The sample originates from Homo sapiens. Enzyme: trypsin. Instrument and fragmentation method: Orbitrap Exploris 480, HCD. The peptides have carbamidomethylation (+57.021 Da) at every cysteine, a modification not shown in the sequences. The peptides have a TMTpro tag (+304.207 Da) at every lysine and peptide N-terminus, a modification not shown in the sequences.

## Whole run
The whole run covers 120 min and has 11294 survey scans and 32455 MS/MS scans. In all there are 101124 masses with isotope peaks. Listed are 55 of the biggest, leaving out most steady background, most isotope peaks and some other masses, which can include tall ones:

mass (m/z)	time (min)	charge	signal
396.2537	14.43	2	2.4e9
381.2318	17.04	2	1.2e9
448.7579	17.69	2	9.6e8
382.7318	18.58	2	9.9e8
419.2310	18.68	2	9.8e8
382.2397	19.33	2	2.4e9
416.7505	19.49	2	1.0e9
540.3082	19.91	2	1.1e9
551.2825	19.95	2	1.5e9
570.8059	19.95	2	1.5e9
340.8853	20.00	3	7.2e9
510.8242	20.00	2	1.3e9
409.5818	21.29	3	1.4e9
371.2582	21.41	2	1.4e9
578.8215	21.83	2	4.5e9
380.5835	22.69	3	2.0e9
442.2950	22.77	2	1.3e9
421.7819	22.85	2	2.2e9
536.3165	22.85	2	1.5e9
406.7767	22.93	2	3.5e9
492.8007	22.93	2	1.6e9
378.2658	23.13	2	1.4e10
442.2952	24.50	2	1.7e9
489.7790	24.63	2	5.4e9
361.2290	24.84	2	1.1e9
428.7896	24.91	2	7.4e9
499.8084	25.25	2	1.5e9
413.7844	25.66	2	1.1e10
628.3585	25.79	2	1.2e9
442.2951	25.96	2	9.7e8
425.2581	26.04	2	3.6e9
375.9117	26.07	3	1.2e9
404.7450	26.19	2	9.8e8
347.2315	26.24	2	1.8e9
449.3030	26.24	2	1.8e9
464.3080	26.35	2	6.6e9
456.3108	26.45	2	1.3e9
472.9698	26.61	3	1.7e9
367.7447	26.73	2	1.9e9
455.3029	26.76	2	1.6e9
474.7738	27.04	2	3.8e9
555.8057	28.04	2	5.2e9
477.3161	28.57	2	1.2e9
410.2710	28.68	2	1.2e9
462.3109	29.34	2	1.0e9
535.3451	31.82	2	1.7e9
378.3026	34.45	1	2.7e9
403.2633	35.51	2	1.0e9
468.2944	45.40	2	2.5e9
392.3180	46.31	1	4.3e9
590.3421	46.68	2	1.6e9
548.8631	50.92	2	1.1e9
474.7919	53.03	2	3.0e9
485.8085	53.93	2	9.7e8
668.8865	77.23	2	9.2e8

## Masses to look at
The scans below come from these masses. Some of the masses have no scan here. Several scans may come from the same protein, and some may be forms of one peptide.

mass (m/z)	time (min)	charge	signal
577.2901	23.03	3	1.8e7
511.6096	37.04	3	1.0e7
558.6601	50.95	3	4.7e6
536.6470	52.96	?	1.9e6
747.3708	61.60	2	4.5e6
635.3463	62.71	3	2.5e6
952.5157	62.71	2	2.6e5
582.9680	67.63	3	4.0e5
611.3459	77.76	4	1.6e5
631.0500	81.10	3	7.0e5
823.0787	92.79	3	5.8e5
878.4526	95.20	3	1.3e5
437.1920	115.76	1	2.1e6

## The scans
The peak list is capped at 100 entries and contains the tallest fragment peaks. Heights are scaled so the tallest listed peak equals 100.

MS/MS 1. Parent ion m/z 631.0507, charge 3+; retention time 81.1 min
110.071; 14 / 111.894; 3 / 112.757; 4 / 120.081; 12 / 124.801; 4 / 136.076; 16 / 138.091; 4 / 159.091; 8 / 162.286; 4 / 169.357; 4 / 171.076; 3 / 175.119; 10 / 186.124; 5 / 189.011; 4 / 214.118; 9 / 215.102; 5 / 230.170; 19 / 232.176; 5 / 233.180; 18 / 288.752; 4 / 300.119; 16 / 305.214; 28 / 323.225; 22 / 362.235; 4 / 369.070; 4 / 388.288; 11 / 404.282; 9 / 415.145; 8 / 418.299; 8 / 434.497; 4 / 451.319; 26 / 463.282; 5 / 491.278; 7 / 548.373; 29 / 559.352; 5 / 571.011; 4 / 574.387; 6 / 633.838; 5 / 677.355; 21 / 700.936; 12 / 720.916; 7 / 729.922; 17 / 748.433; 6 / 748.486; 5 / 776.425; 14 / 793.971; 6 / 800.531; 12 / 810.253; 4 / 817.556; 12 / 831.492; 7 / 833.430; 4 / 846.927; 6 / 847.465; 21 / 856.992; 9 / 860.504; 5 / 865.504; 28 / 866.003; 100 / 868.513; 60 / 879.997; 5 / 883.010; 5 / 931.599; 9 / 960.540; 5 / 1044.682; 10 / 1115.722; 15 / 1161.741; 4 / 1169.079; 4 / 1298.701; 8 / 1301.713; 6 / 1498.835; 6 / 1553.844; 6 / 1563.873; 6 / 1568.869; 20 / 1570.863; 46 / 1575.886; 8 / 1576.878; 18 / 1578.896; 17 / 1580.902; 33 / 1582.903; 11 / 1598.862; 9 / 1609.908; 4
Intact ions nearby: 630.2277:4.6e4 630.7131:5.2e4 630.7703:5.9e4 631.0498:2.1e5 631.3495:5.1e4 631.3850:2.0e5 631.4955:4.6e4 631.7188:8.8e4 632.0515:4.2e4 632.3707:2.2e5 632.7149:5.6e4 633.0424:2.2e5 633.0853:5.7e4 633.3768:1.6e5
Annotation: 451.319 (y1) | 817.556 (y4) | 931.599 (y5) | 1044.682 (y6) | 1115.722 (y7) | 700.936 (y9(2+)) | 362.235 (b1) | 491.278 (b2) | 677.355 (b3) | 776.425 (b4) | 847.465 (b5) | 960.540 (b6) | 720.916 (b10(2+)) | 800.531 (y4-NH3) | 463.282 (a2) | 748.433 (a4) | 159.091 (imm(W)) | 305.214 (whole tag)
Candidate: GEWVALNPLRK
Assignment confidence: 99%
Other candidates: none in contention
From: Complement factor H (CFH, P08603)

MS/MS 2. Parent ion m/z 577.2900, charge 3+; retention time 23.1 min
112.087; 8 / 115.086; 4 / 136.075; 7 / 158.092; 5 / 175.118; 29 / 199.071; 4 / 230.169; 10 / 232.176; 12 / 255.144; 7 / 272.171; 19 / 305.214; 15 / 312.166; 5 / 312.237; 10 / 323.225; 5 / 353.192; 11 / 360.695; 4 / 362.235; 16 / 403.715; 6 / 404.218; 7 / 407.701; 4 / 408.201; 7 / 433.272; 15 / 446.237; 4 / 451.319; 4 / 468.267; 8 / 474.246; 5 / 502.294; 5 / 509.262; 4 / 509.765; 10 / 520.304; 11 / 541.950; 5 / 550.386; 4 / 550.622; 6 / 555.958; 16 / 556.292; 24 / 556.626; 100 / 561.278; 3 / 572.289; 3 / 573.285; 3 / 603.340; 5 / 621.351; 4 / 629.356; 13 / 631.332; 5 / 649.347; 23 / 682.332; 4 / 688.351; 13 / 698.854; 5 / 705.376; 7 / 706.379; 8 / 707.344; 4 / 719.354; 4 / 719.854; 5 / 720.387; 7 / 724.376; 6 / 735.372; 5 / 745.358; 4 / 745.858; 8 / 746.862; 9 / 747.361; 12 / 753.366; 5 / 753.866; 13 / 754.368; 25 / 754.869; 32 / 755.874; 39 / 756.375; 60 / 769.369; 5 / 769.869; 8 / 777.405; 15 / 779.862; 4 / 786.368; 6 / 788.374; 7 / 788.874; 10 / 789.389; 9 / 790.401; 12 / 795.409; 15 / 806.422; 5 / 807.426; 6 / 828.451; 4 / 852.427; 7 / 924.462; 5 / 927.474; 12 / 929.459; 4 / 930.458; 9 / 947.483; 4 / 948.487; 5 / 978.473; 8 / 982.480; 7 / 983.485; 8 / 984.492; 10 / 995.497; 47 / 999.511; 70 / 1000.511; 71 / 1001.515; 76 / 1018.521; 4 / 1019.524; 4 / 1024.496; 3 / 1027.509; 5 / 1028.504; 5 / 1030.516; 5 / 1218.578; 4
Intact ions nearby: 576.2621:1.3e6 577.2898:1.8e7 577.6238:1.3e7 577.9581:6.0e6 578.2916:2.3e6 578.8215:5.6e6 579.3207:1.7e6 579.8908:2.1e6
Annotation: 175.118 (y1) | 272.171 (y2) | 705.376 (y6) | 353.192 (y6(2+)) | 806.422 (y7) | 403.715 (y7(2+)) | 362.235 (b1) | 433.272 (b2) | 520.304 (b3) | 649.347 (b4) | 720.387 (b5) | 777.405 (b6) | 158.092 (y1-NH3) | 255.144 (y2-NH3) | 468.267 (y4-NH3) | 688.351 (y6-NH3) | 502.294 (b3-H2O) | 631.332 (b4-H2O) | 769.369 (b13-H2O(2+)) | 769.869 (b13-NH3(2+)) | 621.351 (a4) | 555.958 (precursor-CH4SO(3+)) | 112.087 (imm(R-NH3)) | 136.075 (imm(Y)) | 305.214 (whole tag) | 556.292 (precursor-CH4SO(3+)+i)
Candidate: GASQ(+0.98)AGM(+15.99)TGYGRPR
Assignment confidence: 99%
Other candidates: none in contention
From: Transgelin (TAGLN, Q01995)

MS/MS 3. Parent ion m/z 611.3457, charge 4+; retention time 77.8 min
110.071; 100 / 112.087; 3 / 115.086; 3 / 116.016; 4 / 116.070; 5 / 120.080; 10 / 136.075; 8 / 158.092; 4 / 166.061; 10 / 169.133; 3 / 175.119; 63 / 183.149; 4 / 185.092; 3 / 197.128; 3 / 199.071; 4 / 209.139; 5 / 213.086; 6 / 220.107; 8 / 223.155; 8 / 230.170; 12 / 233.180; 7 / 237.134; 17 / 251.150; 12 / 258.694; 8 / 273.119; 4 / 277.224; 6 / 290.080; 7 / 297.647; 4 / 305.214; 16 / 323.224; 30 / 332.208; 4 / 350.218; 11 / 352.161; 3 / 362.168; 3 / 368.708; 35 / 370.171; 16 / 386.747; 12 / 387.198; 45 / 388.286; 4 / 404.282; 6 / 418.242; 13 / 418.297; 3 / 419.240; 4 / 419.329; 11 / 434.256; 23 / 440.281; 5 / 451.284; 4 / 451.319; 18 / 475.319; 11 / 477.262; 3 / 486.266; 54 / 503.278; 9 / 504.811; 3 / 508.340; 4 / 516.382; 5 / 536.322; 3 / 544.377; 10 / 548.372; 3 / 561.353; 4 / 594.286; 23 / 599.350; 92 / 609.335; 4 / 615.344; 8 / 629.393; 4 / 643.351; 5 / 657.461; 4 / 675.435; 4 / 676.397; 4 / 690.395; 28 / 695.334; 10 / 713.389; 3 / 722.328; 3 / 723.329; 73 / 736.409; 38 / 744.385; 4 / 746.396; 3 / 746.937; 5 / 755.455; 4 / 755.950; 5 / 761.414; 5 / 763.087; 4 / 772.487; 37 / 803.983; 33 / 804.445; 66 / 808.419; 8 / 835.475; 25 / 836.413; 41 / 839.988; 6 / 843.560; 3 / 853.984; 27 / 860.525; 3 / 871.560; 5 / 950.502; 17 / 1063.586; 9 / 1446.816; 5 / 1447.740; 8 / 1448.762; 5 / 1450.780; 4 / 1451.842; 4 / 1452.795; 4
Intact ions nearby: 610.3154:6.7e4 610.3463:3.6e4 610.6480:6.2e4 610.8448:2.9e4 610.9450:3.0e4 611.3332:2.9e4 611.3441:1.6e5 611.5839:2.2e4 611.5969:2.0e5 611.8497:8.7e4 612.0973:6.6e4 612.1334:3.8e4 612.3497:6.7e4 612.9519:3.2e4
Annotation: none made
Candidate: no peptide assigned

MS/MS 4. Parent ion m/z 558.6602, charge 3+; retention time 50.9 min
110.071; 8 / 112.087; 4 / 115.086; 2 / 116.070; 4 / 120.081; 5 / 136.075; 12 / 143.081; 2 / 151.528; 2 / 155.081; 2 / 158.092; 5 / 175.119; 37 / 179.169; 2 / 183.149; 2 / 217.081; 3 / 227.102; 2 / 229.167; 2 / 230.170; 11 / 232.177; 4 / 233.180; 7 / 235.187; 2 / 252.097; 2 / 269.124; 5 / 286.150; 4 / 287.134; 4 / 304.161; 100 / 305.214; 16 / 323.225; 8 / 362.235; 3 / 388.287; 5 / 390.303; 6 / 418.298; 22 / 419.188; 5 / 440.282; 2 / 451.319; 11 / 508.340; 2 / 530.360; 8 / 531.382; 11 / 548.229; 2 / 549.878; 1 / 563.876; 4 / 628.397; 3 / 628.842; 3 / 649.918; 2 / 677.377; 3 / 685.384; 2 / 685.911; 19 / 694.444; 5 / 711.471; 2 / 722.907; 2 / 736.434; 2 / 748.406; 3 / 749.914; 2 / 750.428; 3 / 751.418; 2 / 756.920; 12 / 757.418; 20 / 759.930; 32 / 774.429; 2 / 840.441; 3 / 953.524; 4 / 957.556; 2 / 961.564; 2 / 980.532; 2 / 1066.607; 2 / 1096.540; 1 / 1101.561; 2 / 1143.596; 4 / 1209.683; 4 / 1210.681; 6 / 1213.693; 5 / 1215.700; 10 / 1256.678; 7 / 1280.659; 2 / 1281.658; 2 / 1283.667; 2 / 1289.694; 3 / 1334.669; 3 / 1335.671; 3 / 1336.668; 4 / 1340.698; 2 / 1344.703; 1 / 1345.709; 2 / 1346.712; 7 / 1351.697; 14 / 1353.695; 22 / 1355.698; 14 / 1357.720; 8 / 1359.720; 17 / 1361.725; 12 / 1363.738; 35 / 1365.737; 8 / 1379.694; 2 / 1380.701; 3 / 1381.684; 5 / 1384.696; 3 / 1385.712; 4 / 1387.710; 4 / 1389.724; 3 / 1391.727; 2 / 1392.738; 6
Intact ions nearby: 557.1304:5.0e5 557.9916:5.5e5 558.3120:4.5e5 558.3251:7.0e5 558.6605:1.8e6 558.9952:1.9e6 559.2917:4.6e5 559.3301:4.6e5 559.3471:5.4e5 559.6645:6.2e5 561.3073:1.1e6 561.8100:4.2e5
Annotation: 175.119 (y1) | 304.161 (y2) | 419.188 (y3) | 548.229 (y4) | 980.532 (y5) | 1143.596 (y6) | 1256.678 (y7) | 628.842 (y7(2+)) | 418.298 (b1) | 531.382 (b2) | 694.444 (b3) | 563.876 (b4(2+)) | 628.397 (b5(2+)) | 685.911 (b6(2+)) | 750.428 (b7(2+)) | 158.092 (y1-NH3) | 286.150 (y2-H2O) | 287.134 (y2-NH3) | 390.303 (a1) | 677.377 (KEN(+0.98) internal) | 840.441 (YKEN(+0.98) internal) | 112.087 (imm(R-NH3)) | 136.075 (imm(Y)) | 305.214 (whole tag)
Candidate: IIYKEN(+0.98)ER
Assignment confidence: 99%
Other candidates: none in contention
From: Complement factor H (CFH, P08603)

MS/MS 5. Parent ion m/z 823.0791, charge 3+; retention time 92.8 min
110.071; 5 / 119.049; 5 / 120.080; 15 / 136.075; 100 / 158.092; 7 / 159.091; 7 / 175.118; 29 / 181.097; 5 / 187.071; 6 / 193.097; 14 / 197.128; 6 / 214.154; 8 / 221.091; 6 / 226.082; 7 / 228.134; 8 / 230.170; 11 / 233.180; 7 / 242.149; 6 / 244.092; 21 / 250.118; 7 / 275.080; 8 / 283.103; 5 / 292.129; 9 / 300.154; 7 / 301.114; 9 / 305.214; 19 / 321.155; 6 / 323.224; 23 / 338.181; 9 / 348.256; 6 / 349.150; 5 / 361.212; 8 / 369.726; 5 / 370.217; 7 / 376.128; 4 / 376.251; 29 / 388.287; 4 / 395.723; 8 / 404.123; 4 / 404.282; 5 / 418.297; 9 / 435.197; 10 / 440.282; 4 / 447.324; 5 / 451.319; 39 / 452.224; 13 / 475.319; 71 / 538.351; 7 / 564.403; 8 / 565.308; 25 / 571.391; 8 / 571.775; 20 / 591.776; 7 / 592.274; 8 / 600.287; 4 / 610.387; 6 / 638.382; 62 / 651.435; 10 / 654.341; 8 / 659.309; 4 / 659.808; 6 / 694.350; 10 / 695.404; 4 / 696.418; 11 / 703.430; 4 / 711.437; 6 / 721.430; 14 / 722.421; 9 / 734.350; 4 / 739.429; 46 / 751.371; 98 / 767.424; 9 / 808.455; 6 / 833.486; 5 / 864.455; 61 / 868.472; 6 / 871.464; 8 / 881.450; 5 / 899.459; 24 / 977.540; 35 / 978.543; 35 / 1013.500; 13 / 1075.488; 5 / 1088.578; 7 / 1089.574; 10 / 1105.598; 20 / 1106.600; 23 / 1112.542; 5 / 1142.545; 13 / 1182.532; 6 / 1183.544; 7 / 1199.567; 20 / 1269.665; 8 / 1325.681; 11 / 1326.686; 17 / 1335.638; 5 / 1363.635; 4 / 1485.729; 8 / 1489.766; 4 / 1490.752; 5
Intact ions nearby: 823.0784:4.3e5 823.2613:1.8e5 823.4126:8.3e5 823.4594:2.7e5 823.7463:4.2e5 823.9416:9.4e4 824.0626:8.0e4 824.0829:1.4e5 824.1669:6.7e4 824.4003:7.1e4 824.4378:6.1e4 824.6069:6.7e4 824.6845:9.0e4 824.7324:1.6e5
Annotation: 175.118 (y1) | 338.181 (y2) | 452.224 (y3) | 565.308 (y4) | 694.350 (y5) | 751.371 (y6) | 864.455 (y7) | 977.540 (y8) | 1105.598 (y9) | 1325.681 (y11) | 376.251 (b1) | 475.319 (b2) | 638.382 (b3) | 739.429 (b4) | 899.459 (b5) | 1013.500 (b6) | 1142.545 (b7) | 1199.567 (b8) | 158.092 (y1-NH3) | 321.155 (y2-NH3) | 435.197 (y3-NH3) | 734.350 (y6-NH3) | 1088.578 (y9-NH3) | 654.341 (y11-H2O(2+)) | 881.450 (b5-H2O) | 1182.532 (b8-NH3) | 348.256 (a1) | 447.324 (a2) | 610.387 (a3) | 711.437 (a4) | 871.464 (a5) | 187.071 (EG internal) | 193.097 (GY-CO internal) | 214.154 (QL-CO internal) | 221.091 (GY internal) | 226.082 (NE-H2O internal) | 228.134 (IN internal) | 242.149 (QL internal) | 244.092 (NE internal) | 275.080 (CN internal) | 283.103 (NEG-H2O internal) | 292.129 (YQ internal) | 300.154 (LGE internal) | 301.114 (NEG internal) | 349.150 (GYQ internal) | 376.128 (TCN internal) | 404.123 (CNE internal) | 136.075 (imm(Y)) | 305.214 (whole tag) | 978.543 (y8+i) | 1106.600 (y9+i) | 1183.544 (b8-NH3+i) | 1326.686 (y11+i)
Candidate: AVYTCNEGYQLLGEINYR
Assignment confidence: 99%
Other candidates: none in contention
From: Complement factor H (CFH, P08603)

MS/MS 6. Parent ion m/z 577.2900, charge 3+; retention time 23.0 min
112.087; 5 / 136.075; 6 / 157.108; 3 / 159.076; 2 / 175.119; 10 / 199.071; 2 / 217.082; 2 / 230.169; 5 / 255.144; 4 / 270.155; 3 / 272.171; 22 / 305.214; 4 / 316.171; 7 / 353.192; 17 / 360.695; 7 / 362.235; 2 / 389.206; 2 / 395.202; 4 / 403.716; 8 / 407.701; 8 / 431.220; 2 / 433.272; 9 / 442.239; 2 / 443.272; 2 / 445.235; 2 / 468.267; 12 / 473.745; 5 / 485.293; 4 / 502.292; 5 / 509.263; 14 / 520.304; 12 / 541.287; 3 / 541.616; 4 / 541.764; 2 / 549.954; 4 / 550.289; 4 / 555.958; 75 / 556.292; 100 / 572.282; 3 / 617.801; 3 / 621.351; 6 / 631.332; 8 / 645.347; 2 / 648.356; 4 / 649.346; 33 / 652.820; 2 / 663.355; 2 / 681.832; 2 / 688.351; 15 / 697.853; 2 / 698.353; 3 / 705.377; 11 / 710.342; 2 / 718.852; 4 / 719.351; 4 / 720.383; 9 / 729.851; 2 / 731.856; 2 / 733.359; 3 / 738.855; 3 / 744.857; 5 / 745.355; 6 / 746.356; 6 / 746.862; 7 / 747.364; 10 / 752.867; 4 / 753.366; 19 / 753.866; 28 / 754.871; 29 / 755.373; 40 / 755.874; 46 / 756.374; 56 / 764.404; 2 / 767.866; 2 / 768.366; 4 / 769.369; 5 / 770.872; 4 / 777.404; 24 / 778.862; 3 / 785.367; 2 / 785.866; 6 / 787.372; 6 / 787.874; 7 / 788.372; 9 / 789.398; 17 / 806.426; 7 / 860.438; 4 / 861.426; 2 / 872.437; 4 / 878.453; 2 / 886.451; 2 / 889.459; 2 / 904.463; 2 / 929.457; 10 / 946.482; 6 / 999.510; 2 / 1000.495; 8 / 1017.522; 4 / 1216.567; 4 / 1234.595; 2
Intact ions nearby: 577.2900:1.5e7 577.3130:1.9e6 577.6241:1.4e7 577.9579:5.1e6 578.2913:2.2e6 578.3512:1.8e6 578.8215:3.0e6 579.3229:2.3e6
Same precursor as scan 2 and at about the same time. Recurring here: scan 2's b5, b6, y1, y2, y6, y6(2+), y7 and y7(2+).
Annotation: 175.119 (y1) | 272.171 (y2) | 485.293 (y4) | 648.356 (y5) | 705.377 (y6) | 353.192 (y6(2+)) | 806.426 (y7) | 403.716 (y7(2+)) | 362.235 (b1) | 433.272 (b2) | 520.304 (b3) | 649.346 (b4) | 720.383 (b5) | 777.404 (b6) | 729.851 (b12(2+)) | 157.108 (y1-H2O) | 255.144 (y2-NH3) | 468.267 (y4-NH3) | 316.171 (y5-NH3(2+)) | 688.351 (y6-NH3) | 789.398 (y7-NH3) | 395.202 (y7-NH3(2+)) | 889.459 (y8-CH4SO) | 946.482 (y9-CH4SO) | 1017.522 (y10-CH4SO) | 502.292 (b3-H2O) | 631.332 (b4-H2O) | 860.438 (b7-CH4SO) | 769.369 (b13-H2O(2+)) | 621.351 (a4) | 555.958 (precursor-CH4SO(3+)) | 112.087 (imm(R-NH3)) | 136.075 (imm(Y)) | 305.214 (whole tag) | 556.292 (precursor-CH4SO(3+)+i)
Candidate: GASQ(+0.98)AGM(+15.99)TGYGRPR
Assignment confidence: 99%
Other candidates: none in contention
From: Transgelin (TAGLN, Q01995)

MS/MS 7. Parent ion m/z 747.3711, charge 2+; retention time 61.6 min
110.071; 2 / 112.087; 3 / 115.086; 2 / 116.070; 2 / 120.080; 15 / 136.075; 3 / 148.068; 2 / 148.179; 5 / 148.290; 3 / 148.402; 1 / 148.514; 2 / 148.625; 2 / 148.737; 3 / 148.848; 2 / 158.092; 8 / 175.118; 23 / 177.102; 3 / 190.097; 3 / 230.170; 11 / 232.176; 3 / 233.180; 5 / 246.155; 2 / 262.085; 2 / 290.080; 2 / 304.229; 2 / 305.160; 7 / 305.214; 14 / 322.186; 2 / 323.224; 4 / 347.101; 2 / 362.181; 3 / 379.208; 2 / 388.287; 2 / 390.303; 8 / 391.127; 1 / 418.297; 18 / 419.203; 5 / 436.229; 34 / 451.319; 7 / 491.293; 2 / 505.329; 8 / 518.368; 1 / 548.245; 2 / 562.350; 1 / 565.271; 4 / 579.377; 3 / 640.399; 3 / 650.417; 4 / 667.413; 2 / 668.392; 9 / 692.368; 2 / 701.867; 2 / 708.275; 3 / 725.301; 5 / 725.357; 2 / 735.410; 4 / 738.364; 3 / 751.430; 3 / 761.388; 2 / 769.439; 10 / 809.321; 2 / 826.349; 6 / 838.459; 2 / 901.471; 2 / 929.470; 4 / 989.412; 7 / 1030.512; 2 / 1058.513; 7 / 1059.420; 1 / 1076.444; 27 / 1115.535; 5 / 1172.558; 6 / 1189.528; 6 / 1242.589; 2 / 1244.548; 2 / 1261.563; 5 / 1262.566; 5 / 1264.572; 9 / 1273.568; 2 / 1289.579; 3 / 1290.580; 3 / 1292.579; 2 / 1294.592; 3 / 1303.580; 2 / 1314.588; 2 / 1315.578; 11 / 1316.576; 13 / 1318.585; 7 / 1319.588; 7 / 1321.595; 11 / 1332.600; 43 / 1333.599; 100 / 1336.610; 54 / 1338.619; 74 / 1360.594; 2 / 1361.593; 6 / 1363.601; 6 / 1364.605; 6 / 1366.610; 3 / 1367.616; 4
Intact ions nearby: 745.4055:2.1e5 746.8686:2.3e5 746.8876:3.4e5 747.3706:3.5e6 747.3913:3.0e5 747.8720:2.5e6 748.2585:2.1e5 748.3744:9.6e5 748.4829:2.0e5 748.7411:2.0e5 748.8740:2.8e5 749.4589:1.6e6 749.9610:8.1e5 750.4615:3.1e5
Annotation: 175.118 (y1) | 322.186 (y2) | 379.208 (y3) | 436.229 (y4) | 565.271 (y5) | 725.301 (y6) | 826.349 (y7) | 989.412 (y8) | 1076.444 (y9) | 418.297 (b1) | 505.329 (b2) | 668.392 (b3) | 769.439 (b4) | 929.470 (b5) | 1058.513 (b6) | 1115.535 (b7) | 1172.558 (b8) | 158.092 (y1-NH3) | 305.160 (y2-NH3) | 362.181 (y3-NH3) | 419.203 (y4-NH3) | 548.245 (y5-NH3) | 708.275 (y6-NH3) | 809.321 (y7-NH3) | 1059.420 (y9-NH3) | 751.430 (b4-H2O) | 390.303 (a1) | 640.399 (a3) | 901.471 (a5) | 1030.512 (a6) | 738.364 (precursor-H2O(2+)) | 347.101 (CEG internal) | 391.127 (TCE internal) | 112.087 (imm(R-NH3)) | 120.080 (imm(F)) | 136.075 (imm(Y)) | 305.214 (whole tag)
Candidate: LSYTCEGGFR
Assignment confidence: 99%
Other candidates: none in contention
From: Complement factor H (CFH, P08603)

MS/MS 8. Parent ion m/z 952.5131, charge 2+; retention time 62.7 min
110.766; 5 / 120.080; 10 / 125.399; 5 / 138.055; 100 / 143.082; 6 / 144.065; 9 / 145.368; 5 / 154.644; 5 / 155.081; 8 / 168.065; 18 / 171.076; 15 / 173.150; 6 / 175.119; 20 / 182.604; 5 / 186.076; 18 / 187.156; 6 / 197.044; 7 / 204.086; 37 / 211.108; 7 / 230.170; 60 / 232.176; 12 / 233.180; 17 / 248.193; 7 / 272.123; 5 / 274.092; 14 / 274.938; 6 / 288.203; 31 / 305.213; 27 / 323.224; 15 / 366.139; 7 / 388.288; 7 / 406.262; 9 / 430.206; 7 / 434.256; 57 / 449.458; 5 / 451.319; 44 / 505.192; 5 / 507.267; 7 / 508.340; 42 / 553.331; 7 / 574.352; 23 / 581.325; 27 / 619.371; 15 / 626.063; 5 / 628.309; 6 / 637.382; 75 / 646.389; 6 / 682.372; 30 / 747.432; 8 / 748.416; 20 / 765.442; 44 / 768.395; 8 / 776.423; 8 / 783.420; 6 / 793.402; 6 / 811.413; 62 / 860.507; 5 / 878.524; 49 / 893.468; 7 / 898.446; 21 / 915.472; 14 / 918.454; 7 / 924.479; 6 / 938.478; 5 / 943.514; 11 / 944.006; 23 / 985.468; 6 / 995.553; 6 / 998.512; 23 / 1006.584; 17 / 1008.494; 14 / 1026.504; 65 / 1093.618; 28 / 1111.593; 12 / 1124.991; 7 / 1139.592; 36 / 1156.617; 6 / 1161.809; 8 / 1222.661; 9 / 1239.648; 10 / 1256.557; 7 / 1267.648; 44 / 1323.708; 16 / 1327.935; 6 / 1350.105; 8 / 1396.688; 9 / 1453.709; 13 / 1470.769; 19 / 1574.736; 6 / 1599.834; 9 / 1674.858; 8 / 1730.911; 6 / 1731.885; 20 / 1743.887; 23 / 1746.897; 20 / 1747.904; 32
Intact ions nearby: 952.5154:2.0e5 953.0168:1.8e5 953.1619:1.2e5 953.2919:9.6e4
Annotation: 451.319 (y1) | 508.340 (y2) | 637.382 (y3) | 765.442 (y4) | 878.524 (y5) | 1006.584 (y6) | 1093.618 (y7) | 1222.661 (y8) | 1323.708 (y9) | 1470.769 (y10) | 434.256 (b1) | 581.325 (b2) | 682.372 (b3) | 811.413 (b4) | 898.446 (b5) | 1026.504 (b6) | 1139.592 (b7) | 1267.648 (b8) | 1396.688 (b9) | 1453.709 (b10) | 619.371 (y3-H2O) | 747.432 (y4-H2O) | 748.416 (y4-NH3) | 860.507 (y5-H2O) | 793.402 (b4-H2O) | 1008.494 (b6-H2O) | 406.262 (a1) | 553.331 (a2) | 783.420 (a4) | 998.512 (a6) | 1111.593 (a7) | 1239.648 (a8) | 943.514 (precursor-H2O(2+)) | 944.006 (precursor-NH3(2+)) | 120.080 (imm(F)) | 305.213 (whole tag)
Candidate: EFTESQLQEGK
Assignment confidence: 99%
Other candidates: none in contention
From: Transgelin (TAGLN, Q01995)

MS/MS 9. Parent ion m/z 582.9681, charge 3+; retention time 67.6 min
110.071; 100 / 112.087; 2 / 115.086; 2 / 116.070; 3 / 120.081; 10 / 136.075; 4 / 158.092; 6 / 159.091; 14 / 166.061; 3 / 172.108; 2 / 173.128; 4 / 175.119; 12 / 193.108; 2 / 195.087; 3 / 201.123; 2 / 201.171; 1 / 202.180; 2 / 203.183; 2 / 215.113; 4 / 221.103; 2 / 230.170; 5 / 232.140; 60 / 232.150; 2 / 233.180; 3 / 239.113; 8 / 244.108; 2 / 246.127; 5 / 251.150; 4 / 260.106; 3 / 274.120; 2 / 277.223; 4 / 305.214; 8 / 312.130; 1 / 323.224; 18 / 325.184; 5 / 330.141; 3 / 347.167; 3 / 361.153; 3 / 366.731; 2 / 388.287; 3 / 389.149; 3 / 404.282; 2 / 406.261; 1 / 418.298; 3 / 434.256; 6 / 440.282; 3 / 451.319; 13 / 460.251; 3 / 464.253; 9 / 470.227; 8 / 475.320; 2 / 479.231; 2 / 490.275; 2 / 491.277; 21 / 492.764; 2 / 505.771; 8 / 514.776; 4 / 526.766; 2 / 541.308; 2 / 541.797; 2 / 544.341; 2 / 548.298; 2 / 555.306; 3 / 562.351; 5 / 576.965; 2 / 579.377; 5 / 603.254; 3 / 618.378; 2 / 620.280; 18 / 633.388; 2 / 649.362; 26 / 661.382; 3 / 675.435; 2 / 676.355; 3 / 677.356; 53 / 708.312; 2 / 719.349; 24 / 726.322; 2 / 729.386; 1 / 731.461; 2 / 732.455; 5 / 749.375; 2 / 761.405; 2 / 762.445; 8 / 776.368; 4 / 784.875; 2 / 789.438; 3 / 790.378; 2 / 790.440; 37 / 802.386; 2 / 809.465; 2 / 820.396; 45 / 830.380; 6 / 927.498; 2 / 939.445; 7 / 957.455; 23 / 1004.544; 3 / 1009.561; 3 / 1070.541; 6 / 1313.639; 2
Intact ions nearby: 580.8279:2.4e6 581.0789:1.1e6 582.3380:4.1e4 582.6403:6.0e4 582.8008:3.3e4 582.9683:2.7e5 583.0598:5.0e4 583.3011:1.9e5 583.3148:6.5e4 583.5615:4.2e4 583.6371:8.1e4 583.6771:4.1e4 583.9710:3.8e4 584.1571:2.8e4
Annotation: 175.119 (y1) | 232.140 (y2) | 347.167 (y3) | 460.251 (y4) | 620.280 (y5) | 719.349 (y6) | 820.396 (y7) | 957.455 (y8) | 479.231 (y8(2+)) | 1070.541 (y9) | 1313.639 (y11) | 434.256 (b1) | 491.277 (b2) | 677.356 (b3) | 790.440 (b4) | 927.498 (b5) | 464.253 (b5(2+)) | 514.776 (b6(2+)) | 158.092 (y1-NH3) | 215.113 (y2-NH3) | 330.141 (y3-NH3) | 603.254 (y5-NH3) | 802.386 (y7-H2O) | 939.445 (y8-H2O) | 470.227 (y8-H2O(2+)) | 526.766 (y9-H2O(2+)) | 505.771 (b6-H2O(2+)) | 555.306 (b7-H2O(2+)) | 749.375 (b10-H2O(2+)) | 406.261 (a1) | 649.362 (a3) | 762.445 (a4) | 576.965 (precursor-H2O(3+)) | 173.128 (TV-CO internal) | 201.123 (TV internal) | 221.103 (HT-H2O internal) | 239.113 (HT internal) | 244.108 (GW internal) | 246.127 (CI-CO internal) | 251.150 (IH internal) | 260.106 (VC internal) | 274.120 (CI internal) | 361.153 (TVC internal) | 389.149 (CIN(+0.98) internal) | 110.071 (imm(H)) | 112.087 (imm(R-NH3)) | 159.091 (imm(W)) | 305.214 (whole tag)
Candidate: EGWIHTVCIN(+0.98)GR
Assignment confidence: 99%
Other candidates: none in contention
From: Complement factor H (CFH, P08603)

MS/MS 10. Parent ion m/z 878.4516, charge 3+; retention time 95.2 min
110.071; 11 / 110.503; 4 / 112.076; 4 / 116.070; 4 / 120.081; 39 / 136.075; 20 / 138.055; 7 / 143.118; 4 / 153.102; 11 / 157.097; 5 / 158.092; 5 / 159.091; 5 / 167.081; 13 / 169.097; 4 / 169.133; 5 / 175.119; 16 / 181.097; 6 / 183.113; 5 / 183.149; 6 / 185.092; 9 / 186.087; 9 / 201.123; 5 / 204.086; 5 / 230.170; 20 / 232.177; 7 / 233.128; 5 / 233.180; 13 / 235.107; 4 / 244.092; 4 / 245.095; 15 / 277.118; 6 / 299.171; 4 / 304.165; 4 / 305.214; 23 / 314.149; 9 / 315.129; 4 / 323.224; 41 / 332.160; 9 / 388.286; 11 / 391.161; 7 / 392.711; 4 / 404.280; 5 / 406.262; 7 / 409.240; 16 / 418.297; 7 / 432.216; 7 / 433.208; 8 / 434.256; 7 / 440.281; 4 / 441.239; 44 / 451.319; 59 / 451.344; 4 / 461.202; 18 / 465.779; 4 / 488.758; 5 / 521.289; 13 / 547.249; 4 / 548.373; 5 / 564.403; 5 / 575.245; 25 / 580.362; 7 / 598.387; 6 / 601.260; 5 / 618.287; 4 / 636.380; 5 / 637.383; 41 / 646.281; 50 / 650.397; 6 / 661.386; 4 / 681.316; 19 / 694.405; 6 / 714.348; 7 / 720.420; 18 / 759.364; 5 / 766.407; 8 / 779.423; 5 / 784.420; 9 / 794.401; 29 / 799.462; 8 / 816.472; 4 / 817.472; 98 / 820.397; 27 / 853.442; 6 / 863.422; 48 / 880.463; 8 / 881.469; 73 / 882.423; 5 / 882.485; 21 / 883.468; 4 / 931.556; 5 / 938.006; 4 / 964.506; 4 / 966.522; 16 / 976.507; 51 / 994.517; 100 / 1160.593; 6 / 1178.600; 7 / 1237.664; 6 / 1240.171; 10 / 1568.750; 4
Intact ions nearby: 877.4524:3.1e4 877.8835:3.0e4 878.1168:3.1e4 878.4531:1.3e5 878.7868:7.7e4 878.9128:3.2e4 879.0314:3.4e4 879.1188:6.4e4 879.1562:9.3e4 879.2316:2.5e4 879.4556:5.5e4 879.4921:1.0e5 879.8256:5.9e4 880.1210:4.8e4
Annotation: 451.319 (y1) | 580.362 (y2) | 637.383 (y3) | 784.420 (y4) | 392.711 (y4(2+)) | 881.469 (y5) | 441.239 (y5(2+)) | 406.262 (b1) | 521.289 (b2) | 681.316 (b3) | 794.401 (b4) | 994.517 (b6) | 1178.600 (b8) | 1568.750 (b11) | 720.420 (y4-CH4SO) | 766.407 (y4-H2O) | 817.472 (y5-CH4SO) | 409.240 (y5-CH4SO(2+)) | 863.422 (b5-H2O) | 976.507 (b6-H2O) | 1160.593 (b8-H2O) | 966.522 (a6) | 157.097 (PS-CO internal) | 158.092 (NA-CO internal) | 167.081 (PS-H2O internal) | 183.113 (LS-H2O internal) | 185.092 (PS internal) | 186.087 (NA internal) | 201.123 (LS internal) | 235.107 (SF internal) | 244.092 (EN internal) | 245.095 (PM(+15.99) internal) | 277.118 (FE internal) | 299.171 (NAI internal) | 314.149 (PSF-H2O internal) | 315.129 (ENA internal) | 332.160 (PSF internal) | 391.161 (FEN internal) | 461.202 (PSFE internal) | 575.245 (PSFEN internal) | 646.281 (PSFENA internal) | 120.081 (imm(F)) | 305.214 (whole tag)
Candidate: TDCLSLPSFENAIPM(+15.99)GEK
Assignment confidence: 99%
Other candidates: none in contention
From: Complement factor H (CFH, P08603)

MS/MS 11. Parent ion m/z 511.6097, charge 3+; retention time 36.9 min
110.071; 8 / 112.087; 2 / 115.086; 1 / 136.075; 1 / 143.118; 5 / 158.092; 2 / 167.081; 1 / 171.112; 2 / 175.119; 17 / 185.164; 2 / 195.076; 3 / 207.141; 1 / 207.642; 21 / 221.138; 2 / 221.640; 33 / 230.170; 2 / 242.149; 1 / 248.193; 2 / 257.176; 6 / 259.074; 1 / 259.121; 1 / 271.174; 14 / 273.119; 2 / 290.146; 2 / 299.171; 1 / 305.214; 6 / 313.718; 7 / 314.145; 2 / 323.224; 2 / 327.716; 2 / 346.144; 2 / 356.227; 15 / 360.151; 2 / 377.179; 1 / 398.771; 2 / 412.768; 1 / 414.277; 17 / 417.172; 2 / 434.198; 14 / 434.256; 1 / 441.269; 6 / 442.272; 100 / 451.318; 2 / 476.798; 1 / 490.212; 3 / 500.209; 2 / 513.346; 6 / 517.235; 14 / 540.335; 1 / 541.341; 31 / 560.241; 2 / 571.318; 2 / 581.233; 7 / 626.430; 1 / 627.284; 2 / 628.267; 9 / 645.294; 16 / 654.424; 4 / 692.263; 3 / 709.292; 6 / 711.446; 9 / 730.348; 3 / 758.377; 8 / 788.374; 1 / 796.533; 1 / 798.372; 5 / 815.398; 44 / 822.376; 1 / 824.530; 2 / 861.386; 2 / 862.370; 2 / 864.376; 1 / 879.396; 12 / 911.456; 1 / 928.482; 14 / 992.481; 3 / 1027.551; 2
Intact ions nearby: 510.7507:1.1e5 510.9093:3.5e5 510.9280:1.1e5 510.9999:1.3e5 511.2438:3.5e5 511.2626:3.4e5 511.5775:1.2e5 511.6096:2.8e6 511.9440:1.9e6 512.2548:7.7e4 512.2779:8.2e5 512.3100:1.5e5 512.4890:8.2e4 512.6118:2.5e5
Annotation: 175.119 (y1) | 290.146 (y2) | 377.179 (y3) | 434.198 (y4) | 581.233 (y5) | 709.292 (y6) | 822.376 (y7) | 879.396 (y8) | 992.481 (y9) | 442.272 (b1) | 221.640 (b1(2+)) | 541.341 (b2) | 271.174 (b2(2+)) | 654.424 (b3) | 327.716 (b3(2+)) | 711.446 (b4) | 356.227 (b4(2+)) | 824.530 (b5) | 412.768 (b5(2+)) | 476.798 (b6(2+)) | 158.092 (y1-NH3) | 273.119 (y2-NH3) | 360.151 (y3-NH3) | 417.172 (y4-NH3) | 517.235 (y5-CH4SO) | 645.294 (y6-CH4SO) | 692.263 (y6-NH3) | 346.144 (y6-H2O(2+)) | 758.377 (y7-CH4SO) | 815.398 (y8-CH4SO) | 861.386 (y8-H2O) | 862.370 (y8-NH3) | 928.482 (y9-CH4SO) | 1027.551 (y10-CH4SO) | 414.277 (a1) | 513.346 (a2) | 626.430 (a3) | 796.533 (a5) | 143.118 (IG-CO internal) | 171.112 (IG internal) | 242.149 (LQ internal) | 299.171 (GLQ internal) | 110.071 (imm(H)) | 112.087 (imm(R-NH3)) | 305.214 (whole tag)
Candidate: HVIGLQM(+15.99)GSN(+0.98)R
Assignment confidence: 99%
Other candidates: none in contention
From: Transgelin (TAGLN, Q01995)

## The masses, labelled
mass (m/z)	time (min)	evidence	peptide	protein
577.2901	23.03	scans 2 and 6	GASQ(+0.98)AGM(+15.99)TGYGRPR	TAGLN
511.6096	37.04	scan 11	HVIGLQM(+15.99)GSN(+0.98)R	TAGLN
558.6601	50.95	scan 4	IIYKEN(+0.98)ER	CFH
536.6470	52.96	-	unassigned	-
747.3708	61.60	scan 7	LSYTCEGGFR	CFH
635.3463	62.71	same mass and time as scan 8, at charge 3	EFTESQLQEGK	TAGLN
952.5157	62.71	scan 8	EFTESQLQEGK	TAGLN
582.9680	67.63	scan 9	EGWIHTVCIN(+0.98)GR	CFH
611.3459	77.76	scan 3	unassigned	-
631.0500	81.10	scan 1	GEWVALNPLRK	CFH
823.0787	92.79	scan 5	AVYTCNEGYQLLGEINYR	CFH
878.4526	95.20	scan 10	TDCLSLPSFENAIPM(+15.99)GEK	CFH
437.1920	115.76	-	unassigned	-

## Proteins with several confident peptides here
- Scans 1, 4, 5, 7, 9 and 10: 6 peptides of Complement factor H (CFH, P08603). These scans cover residues 69-79, 110-127, 225-232, 785-796, 897-906 and 987-1004 of its 1231 residues.
- Scans 2, 6, 8 and 11: 3 peptides of Transgelin (TAGLN, Q01995). These scans cover residues 162-197 of its 201 residues.